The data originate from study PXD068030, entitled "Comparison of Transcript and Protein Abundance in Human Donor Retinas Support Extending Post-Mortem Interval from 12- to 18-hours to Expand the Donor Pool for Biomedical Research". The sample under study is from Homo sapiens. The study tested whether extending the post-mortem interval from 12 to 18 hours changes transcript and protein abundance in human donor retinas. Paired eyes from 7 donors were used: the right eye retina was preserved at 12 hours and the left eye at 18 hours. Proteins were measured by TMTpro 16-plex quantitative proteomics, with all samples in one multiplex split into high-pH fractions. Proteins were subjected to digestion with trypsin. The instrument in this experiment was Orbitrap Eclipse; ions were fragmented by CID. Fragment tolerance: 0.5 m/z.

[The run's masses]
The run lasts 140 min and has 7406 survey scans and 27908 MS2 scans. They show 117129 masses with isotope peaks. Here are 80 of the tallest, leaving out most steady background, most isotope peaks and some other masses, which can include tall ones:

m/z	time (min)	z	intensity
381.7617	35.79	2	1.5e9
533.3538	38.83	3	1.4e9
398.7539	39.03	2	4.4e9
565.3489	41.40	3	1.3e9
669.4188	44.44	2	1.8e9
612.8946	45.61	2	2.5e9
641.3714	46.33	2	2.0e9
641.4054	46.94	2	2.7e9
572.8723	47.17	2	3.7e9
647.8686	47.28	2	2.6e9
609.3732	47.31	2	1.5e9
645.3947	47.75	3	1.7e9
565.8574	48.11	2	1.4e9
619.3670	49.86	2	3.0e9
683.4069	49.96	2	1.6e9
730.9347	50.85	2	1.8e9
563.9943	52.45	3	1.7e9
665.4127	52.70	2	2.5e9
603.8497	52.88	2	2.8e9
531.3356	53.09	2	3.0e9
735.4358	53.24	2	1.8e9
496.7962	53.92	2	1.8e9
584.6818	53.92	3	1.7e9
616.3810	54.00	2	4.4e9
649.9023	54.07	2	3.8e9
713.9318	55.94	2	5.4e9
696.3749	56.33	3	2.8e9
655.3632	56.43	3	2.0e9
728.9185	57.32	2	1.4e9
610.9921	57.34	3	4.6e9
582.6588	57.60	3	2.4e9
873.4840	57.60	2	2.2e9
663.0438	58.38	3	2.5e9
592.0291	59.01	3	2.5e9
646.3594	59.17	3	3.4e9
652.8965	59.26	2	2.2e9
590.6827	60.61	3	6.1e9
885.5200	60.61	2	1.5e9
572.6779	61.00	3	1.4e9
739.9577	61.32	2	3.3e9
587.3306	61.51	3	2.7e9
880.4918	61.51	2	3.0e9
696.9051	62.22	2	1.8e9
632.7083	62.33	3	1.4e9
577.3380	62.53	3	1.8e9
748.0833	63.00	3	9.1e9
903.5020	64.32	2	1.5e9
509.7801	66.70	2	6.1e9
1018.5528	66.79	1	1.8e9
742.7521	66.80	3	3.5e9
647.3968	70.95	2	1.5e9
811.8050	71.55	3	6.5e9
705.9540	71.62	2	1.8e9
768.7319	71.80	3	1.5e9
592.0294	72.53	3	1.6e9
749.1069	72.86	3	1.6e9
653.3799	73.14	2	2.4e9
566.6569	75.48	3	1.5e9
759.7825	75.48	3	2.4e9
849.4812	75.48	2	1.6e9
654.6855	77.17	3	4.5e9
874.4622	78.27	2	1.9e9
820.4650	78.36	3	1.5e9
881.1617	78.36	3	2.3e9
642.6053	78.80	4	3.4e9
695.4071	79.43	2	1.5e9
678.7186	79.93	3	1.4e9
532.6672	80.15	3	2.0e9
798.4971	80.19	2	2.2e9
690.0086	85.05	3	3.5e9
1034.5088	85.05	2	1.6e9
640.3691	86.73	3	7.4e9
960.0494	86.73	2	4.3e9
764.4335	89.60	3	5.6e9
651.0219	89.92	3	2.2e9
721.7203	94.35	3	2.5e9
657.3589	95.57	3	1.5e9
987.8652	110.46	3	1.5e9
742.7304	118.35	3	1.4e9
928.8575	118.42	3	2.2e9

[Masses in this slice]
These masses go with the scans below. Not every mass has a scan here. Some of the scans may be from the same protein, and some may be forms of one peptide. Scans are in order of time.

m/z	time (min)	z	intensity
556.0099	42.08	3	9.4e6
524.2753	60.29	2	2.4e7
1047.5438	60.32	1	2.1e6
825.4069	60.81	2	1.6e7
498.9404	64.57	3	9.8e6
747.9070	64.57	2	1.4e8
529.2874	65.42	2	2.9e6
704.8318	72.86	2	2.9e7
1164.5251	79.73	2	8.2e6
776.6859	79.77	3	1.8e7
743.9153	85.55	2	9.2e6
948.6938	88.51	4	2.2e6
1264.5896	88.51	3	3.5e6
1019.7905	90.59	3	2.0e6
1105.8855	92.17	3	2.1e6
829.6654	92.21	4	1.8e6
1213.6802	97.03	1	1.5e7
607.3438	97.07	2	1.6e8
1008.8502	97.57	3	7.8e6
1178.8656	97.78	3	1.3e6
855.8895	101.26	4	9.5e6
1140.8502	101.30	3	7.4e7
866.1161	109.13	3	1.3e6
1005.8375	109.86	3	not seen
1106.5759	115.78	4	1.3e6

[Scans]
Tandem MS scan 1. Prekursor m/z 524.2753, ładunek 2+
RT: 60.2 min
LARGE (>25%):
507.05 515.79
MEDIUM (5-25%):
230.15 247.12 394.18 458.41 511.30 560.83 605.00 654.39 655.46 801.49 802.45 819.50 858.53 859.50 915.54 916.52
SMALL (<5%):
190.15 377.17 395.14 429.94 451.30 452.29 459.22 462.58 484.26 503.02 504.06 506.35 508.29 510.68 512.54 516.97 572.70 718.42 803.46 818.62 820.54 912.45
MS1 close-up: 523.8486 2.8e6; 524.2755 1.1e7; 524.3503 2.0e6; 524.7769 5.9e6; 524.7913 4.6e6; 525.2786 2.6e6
Rank 1: [TMTpro]-TTFFGGN
Estimated confidence: almost certain, 98%
Protein: Glutathione S-transferase omega-1 (GSTO1, P78417)
Explained peaks: 190.15 y2+; 230.15 y3-NH3+; 247.12 y3+; 377.17 y4-NH3+; 394.18 y4+; 395.14 y4+ isotope; 654.39 b3+; 655.46 b3+ isotope; 801.49 b4+; 858.53 b5+; 915.54 b6+

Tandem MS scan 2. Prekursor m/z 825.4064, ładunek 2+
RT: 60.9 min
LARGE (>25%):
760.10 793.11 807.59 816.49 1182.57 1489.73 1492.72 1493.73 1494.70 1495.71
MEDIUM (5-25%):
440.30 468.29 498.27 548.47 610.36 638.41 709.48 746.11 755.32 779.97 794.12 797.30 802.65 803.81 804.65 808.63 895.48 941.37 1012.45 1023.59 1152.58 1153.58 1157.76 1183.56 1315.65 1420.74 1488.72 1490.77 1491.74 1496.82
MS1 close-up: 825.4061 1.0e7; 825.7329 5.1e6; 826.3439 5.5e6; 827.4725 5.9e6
Rank 1: [TMTpro]-YGLAWQEYC[Carbamidomethyl]R
Estimated confidence: almost certain, 99%
Protein: Delta(14)-sterol reductase TM7SF2 (TM7SF2, O76062)
Explained peaks: 440.30 a1+; 468.29 b1+; 498.27 y3+; 610.36 a3+; 638.41 b3+; 709.48 b4+; 755.32 y5+; 816.49 prec-H2O++; 895.48 b5+; 941.37 y6+; 1012.45 y7+; 1023.59 b6+; 1152.58 b7+; 1153.58 b7+ isotope; 1182.57 y9+; 1183.56 y9+ isotope; 1315.65 b8+

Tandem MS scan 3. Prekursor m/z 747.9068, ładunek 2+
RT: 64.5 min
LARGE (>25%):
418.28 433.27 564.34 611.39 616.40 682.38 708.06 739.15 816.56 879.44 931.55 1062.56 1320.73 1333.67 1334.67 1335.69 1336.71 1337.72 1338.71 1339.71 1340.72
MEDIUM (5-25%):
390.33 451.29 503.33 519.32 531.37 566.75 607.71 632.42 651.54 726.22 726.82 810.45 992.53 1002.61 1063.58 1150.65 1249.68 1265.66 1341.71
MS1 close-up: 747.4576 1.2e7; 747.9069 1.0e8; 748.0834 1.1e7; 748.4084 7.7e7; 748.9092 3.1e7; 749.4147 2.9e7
Rank 1: [TMTpro]-QMWELSAVAR
Estimated confidence: almost certain, 99%
Protein: Annexin A6 (ANXA6, P08133)
Explained peaks: 433.27 b1+; 503.33 y5+; 564.34 b2+; 616.40 y6+; 739.15 prec-H2O++; 879.44 b4+; 931.55 y8+; 992.53 b5+; 1062.56 y9+; 1063.58 y9+ isotope; 1150.65 b7+; 1249.68 b8+; 1320.73 b9+

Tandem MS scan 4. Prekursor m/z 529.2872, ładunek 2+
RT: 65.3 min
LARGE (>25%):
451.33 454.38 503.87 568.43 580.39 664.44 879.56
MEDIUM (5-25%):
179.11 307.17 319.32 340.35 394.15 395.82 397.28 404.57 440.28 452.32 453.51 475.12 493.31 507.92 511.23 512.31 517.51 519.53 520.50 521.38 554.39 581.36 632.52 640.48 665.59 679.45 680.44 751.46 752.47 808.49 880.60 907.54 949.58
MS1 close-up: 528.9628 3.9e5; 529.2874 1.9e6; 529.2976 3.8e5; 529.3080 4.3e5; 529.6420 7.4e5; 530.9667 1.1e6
Rank 1: [TMTpro]-LFVSGAC[Carbamidomethyl]
Estimated confidence: almost certain, 99%
Protein: Guanine nucleotide-binding protein G(I)/G(S)/G(T) subunit beta-1 (GNB1, P62873)
Explained peaks: 179.11 y1+; 307.17 y3+; 394.15 y4+; 475.12 y5-H2O+; 493.31 y5+; 520.50 prec-H2O++; 640.48 y6+; 664.44 b3+; 665.59 b3+ isotope; 751.46 b4+; 752.47 b4+ isotope; 808.49 b5+; 879.56 b6+; 880.60 b6+ isotope

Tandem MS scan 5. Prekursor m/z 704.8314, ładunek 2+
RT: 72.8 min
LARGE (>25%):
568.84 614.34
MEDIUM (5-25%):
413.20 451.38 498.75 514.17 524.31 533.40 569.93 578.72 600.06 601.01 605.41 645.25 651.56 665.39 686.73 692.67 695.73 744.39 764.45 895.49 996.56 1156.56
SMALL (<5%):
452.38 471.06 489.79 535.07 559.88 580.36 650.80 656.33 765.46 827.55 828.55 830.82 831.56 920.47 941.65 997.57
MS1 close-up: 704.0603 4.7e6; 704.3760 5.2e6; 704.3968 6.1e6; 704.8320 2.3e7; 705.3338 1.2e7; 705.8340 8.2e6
Rank 1: [TMTpro]-SSWVMTC[Carbamidomethyl]AY
Estimated confidence: almost certain, 99%
Protein: Guanine nucleotide-binding protein G(I)/G(S)/G(T) subunit beta-1 (GNB1, P62873) (or a close relative)
Explained peaks: 413.20 y3+; 451.38 a2+; 514.17 y4+; 645.25 y5+; 665.39 b3+; 744.39 y6+; 764.45 b4+; 765.46 b4+ isotope; 895.49 b5+; 996.56 b6+; 997.57 b6+ isotope; 1156.56 b7+

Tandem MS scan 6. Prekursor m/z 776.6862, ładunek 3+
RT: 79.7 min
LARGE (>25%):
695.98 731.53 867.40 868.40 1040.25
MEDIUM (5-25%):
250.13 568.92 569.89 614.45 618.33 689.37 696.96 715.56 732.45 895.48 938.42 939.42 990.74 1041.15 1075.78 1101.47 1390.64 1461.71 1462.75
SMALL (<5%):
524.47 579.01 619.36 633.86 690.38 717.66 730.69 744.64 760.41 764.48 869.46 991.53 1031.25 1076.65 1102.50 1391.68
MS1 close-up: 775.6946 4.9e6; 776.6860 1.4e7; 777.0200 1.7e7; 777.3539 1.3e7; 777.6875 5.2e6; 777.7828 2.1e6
Rank 1: [TMTpro]-SSWVMTC[Carbamidomethyl]AYAPSGNYVAC[Carbamidomethyl]
Estimated confidence: highly likely, 90%
Protein: Guanine nucleotide-binding protein G(I)/G(S)/G(T) subunit beta-1 (GNB1, P62873) (or a close relative)
Explained peaks: 250.13 y2+; 614.45 b8++; 695.98 b9++; 731.53 b10++; 764.48 b4+; 867.40 y8+; 868.40 y8+ isotope; 895.48 b5+; 938.42 y9+; 939.42 y9+ isotope; 990.74 b15++; 1040.25 b16++; 1075.78 b17++; 1101.47 y10+; 1102.50 y10+ isotope; 1390.64 b9+; 1391.68 b9+ isotope; 1461.71 b10+; 1462.75 b10+ isotope

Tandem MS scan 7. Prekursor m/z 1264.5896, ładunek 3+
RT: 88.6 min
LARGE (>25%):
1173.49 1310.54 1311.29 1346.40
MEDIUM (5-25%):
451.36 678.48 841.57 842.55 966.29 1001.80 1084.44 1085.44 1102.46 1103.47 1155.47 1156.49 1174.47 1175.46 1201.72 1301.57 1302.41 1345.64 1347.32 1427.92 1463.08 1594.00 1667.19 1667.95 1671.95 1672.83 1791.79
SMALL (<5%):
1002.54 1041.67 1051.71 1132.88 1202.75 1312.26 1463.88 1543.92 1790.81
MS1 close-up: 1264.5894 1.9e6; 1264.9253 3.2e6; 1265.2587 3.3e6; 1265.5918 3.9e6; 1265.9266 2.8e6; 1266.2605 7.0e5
Rank 1: SSWVM[Oxidation]TC[Carbamidomethyl]AYAPSGNYVAC[Carbamidomethyl]GGLDNIC[Carbamidomethyl]SIYNLK[TMTpro]
Estimated confidence: highly likely, 90%
Protein: Guanine nucleotide-binding protein G(I)/G(S)/G(T) subunit beta-1 (GNB1, P62873) (or a close relative)
Explained peaks: 451.36 y1+; 678.48 y3+; 841.57 y4+; 842.55 y4+ isotope; 966.29 y14++; 1001.80 y15++; 1002.54 b18-H2O++; 1041.67 y6+; 1084.44 b9-H2O+; 1085.44 b9-H2O+ isotope; 1102.46 b9+; 1103.47 b9+ isotope; 1132.88 y17++; 1155.47 b10-H2O+; 1156.49 b10-H2O+ isotope; 1173.49 b10+; 1174.47 b10+ isotope; 1201.72 y7+; 1202.75 y7+ isotope; 1310.54 y21++; 1345.64 y22++; 1463.08 y24++; 1543.92 y10+; 1667.19 y27++; 1790.81 b16+

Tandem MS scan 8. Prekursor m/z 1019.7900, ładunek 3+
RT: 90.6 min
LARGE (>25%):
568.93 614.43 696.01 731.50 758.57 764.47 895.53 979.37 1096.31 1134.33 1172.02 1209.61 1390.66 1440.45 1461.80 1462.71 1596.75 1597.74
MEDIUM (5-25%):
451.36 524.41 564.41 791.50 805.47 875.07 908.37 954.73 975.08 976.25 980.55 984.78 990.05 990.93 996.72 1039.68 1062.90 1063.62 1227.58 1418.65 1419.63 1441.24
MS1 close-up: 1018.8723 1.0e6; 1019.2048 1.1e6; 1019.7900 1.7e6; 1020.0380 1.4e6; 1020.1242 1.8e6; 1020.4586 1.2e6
Relative to scan 6, this peptide measures about 729.31 Da heavier. The peaks in common include scan 6's b4+, b5+, b8++, b9+, b9++, b10+, b10++ and b15++. Shifted by that mass, divided by the ion's charge: scan 6's b17++ to 1440.45 (b24++ here), y2+ to 979.37 (y9+ here), y8+ to 1596.75 (y15+ here).
Rank 1: [TMTpro]-SSWVMTC[Carbamidomethyl]AYAPSGNYVAC[Carbamidomethyl]GGLDNIC[Carbamidomethyl]
Estimated confidence: highly likely, 90%
Protein: Guanine nucleotide-binding protein G(I)/G(S)/G(T) subunit beta-1 (GNB1, P62873) (or a close relative)
Explained peaks: 451.36 a2+; 614.43 b8++; 696.01 b9++; 731.50 b10++; 764.47 b4+; 895.53 b5+; 908.37 y8+; 979.37 y9+; 980.55 y9+ isotope; 990.93 b15++; 1209.61 b8-H2O+; 1227.58 b8+; 1390.66 b9+; 1440.45 b24++; 1461.80 b10+; 1462.71 b10+ isotope; 1596.75 y15+; 1597.74 y15+ isotope

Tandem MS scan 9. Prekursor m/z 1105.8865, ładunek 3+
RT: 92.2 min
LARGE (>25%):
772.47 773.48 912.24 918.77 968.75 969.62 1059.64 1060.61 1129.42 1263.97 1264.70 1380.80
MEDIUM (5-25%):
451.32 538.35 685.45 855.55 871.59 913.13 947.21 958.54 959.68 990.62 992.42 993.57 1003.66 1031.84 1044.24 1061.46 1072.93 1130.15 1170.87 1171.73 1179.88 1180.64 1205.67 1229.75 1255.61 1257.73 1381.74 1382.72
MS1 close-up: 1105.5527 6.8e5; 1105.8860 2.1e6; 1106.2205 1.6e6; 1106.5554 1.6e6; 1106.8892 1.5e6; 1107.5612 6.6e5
Rank 1: [TMTpro]-ADQELMTYSHDNIIC[Trioxidation]GITSVSFSK[TMTpro]
Estimated confidence: highly likely, 90%
Protein: Guanine nucleotide-binding protein G(I)/G(S)/G(T) subunit beta-1 (GNB1, P62873)
Explained peaks: 451.32 y1+; 538.35 y2+; 685.45 y3+; 772.47 y4+; 773.48 y4+ isotope; 855.55 b12++; 871.59 y5+; 912.24 b13++; 918.77 y14++; 958.54 y6+; 968.75 b14++; 992.42 b6+; 993.57 b6+ isotope; 1044.24 b15++; 1059.64 y7+; 1060.61 y7+ isotope; 1072.93 b16++; 1129.42 b17++; 1179.88 b18++; 1229.75 y9+; 1380.80 y10+ or b22-H2O++

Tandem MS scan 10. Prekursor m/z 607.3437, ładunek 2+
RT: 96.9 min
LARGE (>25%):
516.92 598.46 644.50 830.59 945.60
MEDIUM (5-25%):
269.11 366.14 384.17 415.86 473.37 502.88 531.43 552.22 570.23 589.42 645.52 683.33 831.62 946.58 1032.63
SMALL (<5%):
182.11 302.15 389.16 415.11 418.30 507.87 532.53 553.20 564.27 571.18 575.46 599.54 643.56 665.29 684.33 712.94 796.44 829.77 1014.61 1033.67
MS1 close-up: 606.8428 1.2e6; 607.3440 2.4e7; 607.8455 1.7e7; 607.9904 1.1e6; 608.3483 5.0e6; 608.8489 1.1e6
Rank 1: [TMTpro]-LIIWDSY
Estimated confidence: almost certain, 99%
Protein: Guanine nucleotide-binding protein G(I)/G(S)/G(T) subunit beta-1 (GNB1, P62873) (or a close relative)
Explained peaks: 182.11 y1+; 269.11 y2+; 366.14 y3-H2O+; 384.17 y3+; 418.30 b1+; 531.43 b2+; 532.53 b2+ isotope; 552.22 y4-H2O+; 553.20 y4-H2O+ isotope; 570.23 y4+; 571.18 y4+ isotope; 598.46 prec-H2O++; 644.50 b3+; 645.52 b3+ isotope; 665.29 y5-H2O+; 683.33 y5+; 684.33 y5+ isotope; 796.44 y6+; 830.59 b4+; 831.62 b4+ isotope; 945.60 b5+; 946.58 b5+ isotope; 1014.61 b6-H2O+; 1032.63 b6+; 1033.67 b6+ isotope

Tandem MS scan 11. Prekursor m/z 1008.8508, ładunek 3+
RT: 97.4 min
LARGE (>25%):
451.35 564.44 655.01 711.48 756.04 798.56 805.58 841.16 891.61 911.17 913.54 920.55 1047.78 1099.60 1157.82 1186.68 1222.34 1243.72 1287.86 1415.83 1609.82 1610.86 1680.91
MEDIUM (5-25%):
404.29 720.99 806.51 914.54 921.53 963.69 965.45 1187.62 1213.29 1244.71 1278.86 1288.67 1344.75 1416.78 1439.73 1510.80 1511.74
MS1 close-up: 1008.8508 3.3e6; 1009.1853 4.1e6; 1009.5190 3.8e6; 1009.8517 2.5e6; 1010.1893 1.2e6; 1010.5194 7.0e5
Rank 1: [TMTpro]-VSC[Carbamidomethyl]LGVTDDGMAVATGSWDSFLK[TMTpro]
Estimated confidence: almost certain, 99%
Protein: Guanine nucleotide-binding protein G(I)/G(S)/G(T) subunit beta-1 (GNB1, P62873) (or a close relative)
Explained peaks: 404.29 b1+; 451.35 y1+; 564.44 y2+; 655.01 b10++; 711.48 y3+; 756.04 b12++; 798.56 y4+; 805.58 b13++; 841.16 b14++; 891.61 b15++; 911.17 b16-H2O++; 913.54 y5+; 914.54 y5+ isotope; 920.55 b6+; 921.53 b6+ isotope; 963.69 b17++; 1047.78 b18-H2O++; 1099.60 y6+; 1157.82 b20++; 1186.68 y7+; 1222.34 b21-H2O++; 1243.72 y8+; 1244.71 y8+ isotope; 1278.86 b22-H2O++; 1287.86 b22++; 1344.75 y9+; 1415.83 y10+; 1416.78 y10+ isotope; 1439.73 b11+; 1510.80 b12+; 1511.74 b12+ isotope; 1609.82 b13+; 1610.86 b13+ isotope; 1680.91 b14+

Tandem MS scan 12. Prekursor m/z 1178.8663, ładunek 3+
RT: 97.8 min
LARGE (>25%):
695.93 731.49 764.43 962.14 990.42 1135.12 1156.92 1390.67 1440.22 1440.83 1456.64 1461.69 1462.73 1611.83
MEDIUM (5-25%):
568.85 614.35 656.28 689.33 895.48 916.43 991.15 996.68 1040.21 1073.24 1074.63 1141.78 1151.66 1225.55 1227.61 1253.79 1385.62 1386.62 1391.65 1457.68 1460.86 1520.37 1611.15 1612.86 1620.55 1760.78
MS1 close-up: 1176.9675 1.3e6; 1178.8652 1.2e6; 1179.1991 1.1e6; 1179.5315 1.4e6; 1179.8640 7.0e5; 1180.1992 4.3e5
Against scan 8, this peptide measures about 477.23 Da heavier. Recurring here: scan 8's b5+, b8+, b8++, b9+, b9++, b10+, b10++ and b24++. Shifted by that mass: that scan's y8+ to 1385.62 (y12+ here), y9+ to 1456.64 (y13+ here).
Rank 1: [TMTpro]-SSWVMTC[Carbamidomethyl]AYAPSGNYVAC[Carbamidomethyl]GGLDNIC[Carbamidomethyl]SIYN
Estimated confidence: highly likely, 90%
Protein: Guanine nucleotide-binding protein G(I)/G(S)/G(T) subunit beta-1 (GNB1, P62873) (or a close relative)
Explained peaks: 614.35 b8++; 656.28 y5+; 695.93 b9++; 731.49 b10++; 764.43 b4+; 895.48 b5+; 990.42 b15++; 996.68 b6+; 1040.21 b16++; 1225.55 y11+; 1227.61 b8+; 1385.62 y12+; 1386.62 y12+ isotope; 1390.67 b9+; 1391.65 b9+ isotope; 1440.22 b24++; 1456.64 y13+; 1457.68 y13+ isotope; 1461.69 b10+; 1462.73 b10+ isotope; 1520.37 b25++; 1620.55 b27++

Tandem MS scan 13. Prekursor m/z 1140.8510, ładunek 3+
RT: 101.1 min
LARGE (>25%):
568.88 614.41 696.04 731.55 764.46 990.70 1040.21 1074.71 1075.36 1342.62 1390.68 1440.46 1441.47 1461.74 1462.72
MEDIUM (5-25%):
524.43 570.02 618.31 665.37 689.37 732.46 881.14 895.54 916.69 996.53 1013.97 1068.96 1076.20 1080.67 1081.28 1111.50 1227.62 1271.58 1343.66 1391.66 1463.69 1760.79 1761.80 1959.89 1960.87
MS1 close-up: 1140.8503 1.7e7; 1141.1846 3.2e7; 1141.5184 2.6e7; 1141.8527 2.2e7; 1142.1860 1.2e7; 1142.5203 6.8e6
Relative to scan 12, the neutral mass is about 114.05 Da lighter. Recurring here: scan 12's b8++, b9+, b9++, b10+, b10++, b15++, b16++ and b24++. Moved by the same mass: scan 12's y11+ to 1111.50 (y10+ here), y12+ to 1271.58 (y11+ here), y13+ to 1342.62 (y12+ here).
Rank 1: [TMTpro]-SSWVMTC[Carbamidomethyl]AYAPSGNYVAC[Carbamidomethyl]GGLDNIC[Carbamidomethyl]SIY
Estimated confidence: highly likely, 90%
Protein: Guanine nucleotide-binding protein G(I)/G(S)/G(T) subunit beta-1 (GNB1, P62873) (or a close relative)
Explained peaks: 614.41 b8++; 665.37 b3+; 696.04 b9++; 731.55 b10++; 764.46 b4+; 895.54 b5+; 990.70 b15++; 996.53 b6+; 1040.21 b16++; 1075.36 b17++; 1111.50 y10+; 1227.62 b8+; 1271.58 y11+; 1342.62 y12+; 1343.66 y12+ isotope; 1390.68 b9+; 1391.66 b9+ isotope; 1440.46 b24++; 1461.74 b10+; 1462.72 b10+ isotope; 1959.89 y18+; 1960.87 y18+ isotope

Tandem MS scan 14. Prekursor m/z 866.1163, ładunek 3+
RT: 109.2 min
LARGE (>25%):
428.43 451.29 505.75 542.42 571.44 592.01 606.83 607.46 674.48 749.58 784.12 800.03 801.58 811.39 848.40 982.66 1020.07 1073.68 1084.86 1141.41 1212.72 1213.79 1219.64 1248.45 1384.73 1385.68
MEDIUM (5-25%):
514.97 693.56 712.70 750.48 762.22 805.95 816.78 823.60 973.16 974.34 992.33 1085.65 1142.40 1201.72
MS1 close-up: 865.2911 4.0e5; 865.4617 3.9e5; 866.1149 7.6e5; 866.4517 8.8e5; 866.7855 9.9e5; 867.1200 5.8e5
Rank 1: [TMTpro]-AQVAPVSALAPGGNSGNPIYDFF
Estimated confidence: about even, 60%
Protein: Delta(14)-sterol reductase TM7SF2 (TM7SF2, O76062), if the peptide is right
Explained peaks: 428.43 y3+; 514.97 b8++; 674.48 b4+; 712.70 b13++; 801.58 y6+; 1212.72 b10+; 1213.79 b10+ isotope; 1384.73 y13+; 1385.68 y13+ isotope

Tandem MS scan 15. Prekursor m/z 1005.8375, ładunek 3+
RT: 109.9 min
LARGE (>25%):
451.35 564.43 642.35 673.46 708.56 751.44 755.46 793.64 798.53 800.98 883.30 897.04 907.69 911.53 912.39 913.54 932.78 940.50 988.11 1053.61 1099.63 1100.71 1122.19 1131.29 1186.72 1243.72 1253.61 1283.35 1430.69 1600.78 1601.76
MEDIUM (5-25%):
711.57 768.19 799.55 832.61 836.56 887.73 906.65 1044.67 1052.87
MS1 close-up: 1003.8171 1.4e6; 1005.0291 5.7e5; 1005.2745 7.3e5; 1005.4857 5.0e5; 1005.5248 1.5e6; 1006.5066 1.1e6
Against scan 11, the neutral mass is about 9.04 Da lighter. Recurring here: scan 11's y1+, y2+, y3+, y4+, y5+, y6+, y7+ and y8+. Moved by the same mass, divided by the ion's charge: scan 11's b6+ to 911.53, b11+ to 1430.69, b12++ to 751.44, b13+ to 1600.78, b13++ to 800.98.
Rank 1: [TMTpro]-VSC[Trioxidation]LGVTDDGMAVATGSWDSFLK[TMTpro]
Estimated confidence: highly likely, 85%
Protein: Guanine nucleotide-binding protein G(I)/G(S)/G(T) subunit beta-1 (GNB1, P62873) (or a close relative)
Explained peaks: 451.35 y1+; 564.43 y2+; 642.35 b3+; 708.56 y10++; 711.57 y3+; 751.44 b12++; 755.46 b4+; 793.64 y12++; 798.53 y4+; 800.98 b13++; 836.56 b14++; 887.73 y14++; 906.65 b16-H2O++; 911.53 b6+; 912.39 b6+ isotope; 913.54 y5+; 1052.87 y17++; 1099.63 y6+; 1100.71 b19-H2O++; 1131.29 y19++; 1186.72 y7+; 1243.72 y8+; 1283.35 b22++; 1430.69 b11+; 1600.78 b13+; 1601.76 b13+ isotope

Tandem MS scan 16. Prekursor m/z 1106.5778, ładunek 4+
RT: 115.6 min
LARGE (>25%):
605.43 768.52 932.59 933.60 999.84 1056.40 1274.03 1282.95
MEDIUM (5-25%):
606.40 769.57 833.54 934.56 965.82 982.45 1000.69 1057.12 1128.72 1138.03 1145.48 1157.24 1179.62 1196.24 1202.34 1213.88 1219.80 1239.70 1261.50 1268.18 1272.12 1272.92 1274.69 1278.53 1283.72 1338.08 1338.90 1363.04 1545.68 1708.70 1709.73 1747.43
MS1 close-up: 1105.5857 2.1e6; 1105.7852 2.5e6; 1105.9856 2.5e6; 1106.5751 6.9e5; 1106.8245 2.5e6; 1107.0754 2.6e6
Rank 1: [TMTpro]-NPFGLVPVLENSQGQLIYESAITC[Carbamidomethyl]EYLDEAYPGK[TMTpro]
Estimated confidence: highly likely, 90%
Protein: Glutathione S-transferase omega-1 (GSTO1, P78417)
Explained peaks: 605.43 y3+; 606.40 y3+ isotope; 768.52 y4+; 769.57 y4+ isotope; 833.54 b5+; 932.59 b6+; 933.60 b6+ isotope; 999.84 b16++; 1056.40 b17++; 1128.72 b8+; 1138.03 b18++; 1157.24 y17++; 1179.62 y8-NH3+; 1202.34 b19++; 1213.88 y18++ or a9+; 1272.12 b21-H2O++; 1338.08 b22++; 1363.04 y21++

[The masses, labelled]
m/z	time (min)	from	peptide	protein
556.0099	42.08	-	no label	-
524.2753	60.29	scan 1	[TMTpro]-TTFFGGN	GSTO1
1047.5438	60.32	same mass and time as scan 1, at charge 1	[TMTpro]-TTFFGGN	GSTO1
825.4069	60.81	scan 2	[TMTpro]-YGLAWQEYC[Carbamidomethyl]R	TM7SF2
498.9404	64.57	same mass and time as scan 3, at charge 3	[TMTpro]-QMWELSAVAR	ANXA6
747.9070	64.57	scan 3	[TMTpro]-QMWELSAVAR	ANXA6
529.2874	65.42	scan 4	[TMTpro]-LFVSGAC[Carbamidomethyl]	GNB1
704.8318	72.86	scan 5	[TMTpro]-SSWVMTC[Carbamidomethyl]AY	GNB1 (or a close relative)
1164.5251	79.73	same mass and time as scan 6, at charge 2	[TMTpro]-SSWVMTC[Carbamidomethyl]AYAPSGNYVAC[Carbamidomethyl]	GNB1 (or a close relative)
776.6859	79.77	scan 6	[TMTpro]-SSWVMTC[Carbamidomethyl]AYAPSGNYVAC[Carbamidomethyl]	GNB1 (or a close relative)
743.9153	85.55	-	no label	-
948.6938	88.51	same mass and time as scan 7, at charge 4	SSWVM[Oxidation]TC[Carbamidomethyl]AYAPSGNYVAC[Carbamidomethyl]GGLDNIC[Carbamidomethyl]SIYNLK[TMTpro]	GNB1 (or a close relative)
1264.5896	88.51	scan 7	SSWVM[Oxidation]TC[Carbamidomethyl]AYAPSGNYVAC[Carbamidomethyl]GGLDNIC[Carbamidomethyl]SIYNLK[TMTpro]	GNB1 (or a close relative)
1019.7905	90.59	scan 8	[TMTpro]-SSWVMTC[Carbamidomethyl]AYAPSGNYVAC[Carbamidomethyl]GGLDNIC[Carbamidomethyl]	GNB1 (or a close relative)
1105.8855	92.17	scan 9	[TMTpro]-ADQELMTYSHDNIIC[Trioxidation]GITSVSFSK[TMTpro]	GNB1
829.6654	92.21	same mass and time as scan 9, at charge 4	[TMTpro]-ADQELMTYSHDNIIC[Trioxidation]GITSVSFSK[TMTpro]	GNB1
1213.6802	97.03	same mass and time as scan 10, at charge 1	[TMTpro]-LIIWDSY	GNB1 (or a close relative)
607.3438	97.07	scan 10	[TMTpro]-LIIWDSY	GNB1 (or a close relative)
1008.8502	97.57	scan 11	[TMTpro]-VSC[Carbamidomethyl]LGVTDDGMAVATGSWDSFLK[TMTpro]	GNB1 (or a close relative)
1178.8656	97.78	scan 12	[TMTpro]-SSWVMTC[Carbamidomethyl]AYAPSGNYVAC[Carbamidomethyl]GGLDNIC[Carbamidomethyl]SIYN	GNB1 (or a close relative)
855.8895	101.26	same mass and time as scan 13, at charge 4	[TMTpro]-SSWVMTC[Carbamidomethyl]AYAPSGNYVAC[Carbamidomethyl]GGLDNIC[Carbamidomethyl]SIY	GNB1 (or a close relative)
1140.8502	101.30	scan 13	[TMTpro]-SSWVMTC[Carbamidomethyl]AYAPSGNYVAC[Carbamidomethyl]GGLDNIC[Carbamidomethyl]SIY	GNB1 (or a close relative)
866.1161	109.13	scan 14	[TMTpro]-AQVAPVSALAPGGNSGNPIYDFF (uncertain)	TM7SF2, if the peptide is right
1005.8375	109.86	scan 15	[TMTpro]-VSC[Trioxidation]LGVTDDGMAVATGSWDSFLK[TMTpro]	GNB1 (or a close relative)
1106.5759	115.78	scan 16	[TMTpro]-NPFGLVPVLENSQGQLIYESAITC[Carbamidomethyl]EYLDEAYPGK[TMTpro]	GSTO1

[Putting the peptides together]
- Scans 1 and 16: 2 peptides of Glutathione S-transferase omega-1 (GSTO1, P78417). These scans cover residues 67-100 and 162-168 of its 241 residues.
- Scans 4, 5, 6, 7, 8, 9, 10, 11, 12, 13 and 15: 10 peptides of Guanine nucleotide-binding protein G(I)/G(S)/G(T) subunit beta-1 (GNB1, P62873). These scans cover residues 79-85, 97-127, 198-204, 257-280 and 315-337 of its 340 residues. 8 of the peptides could also come from a close relative.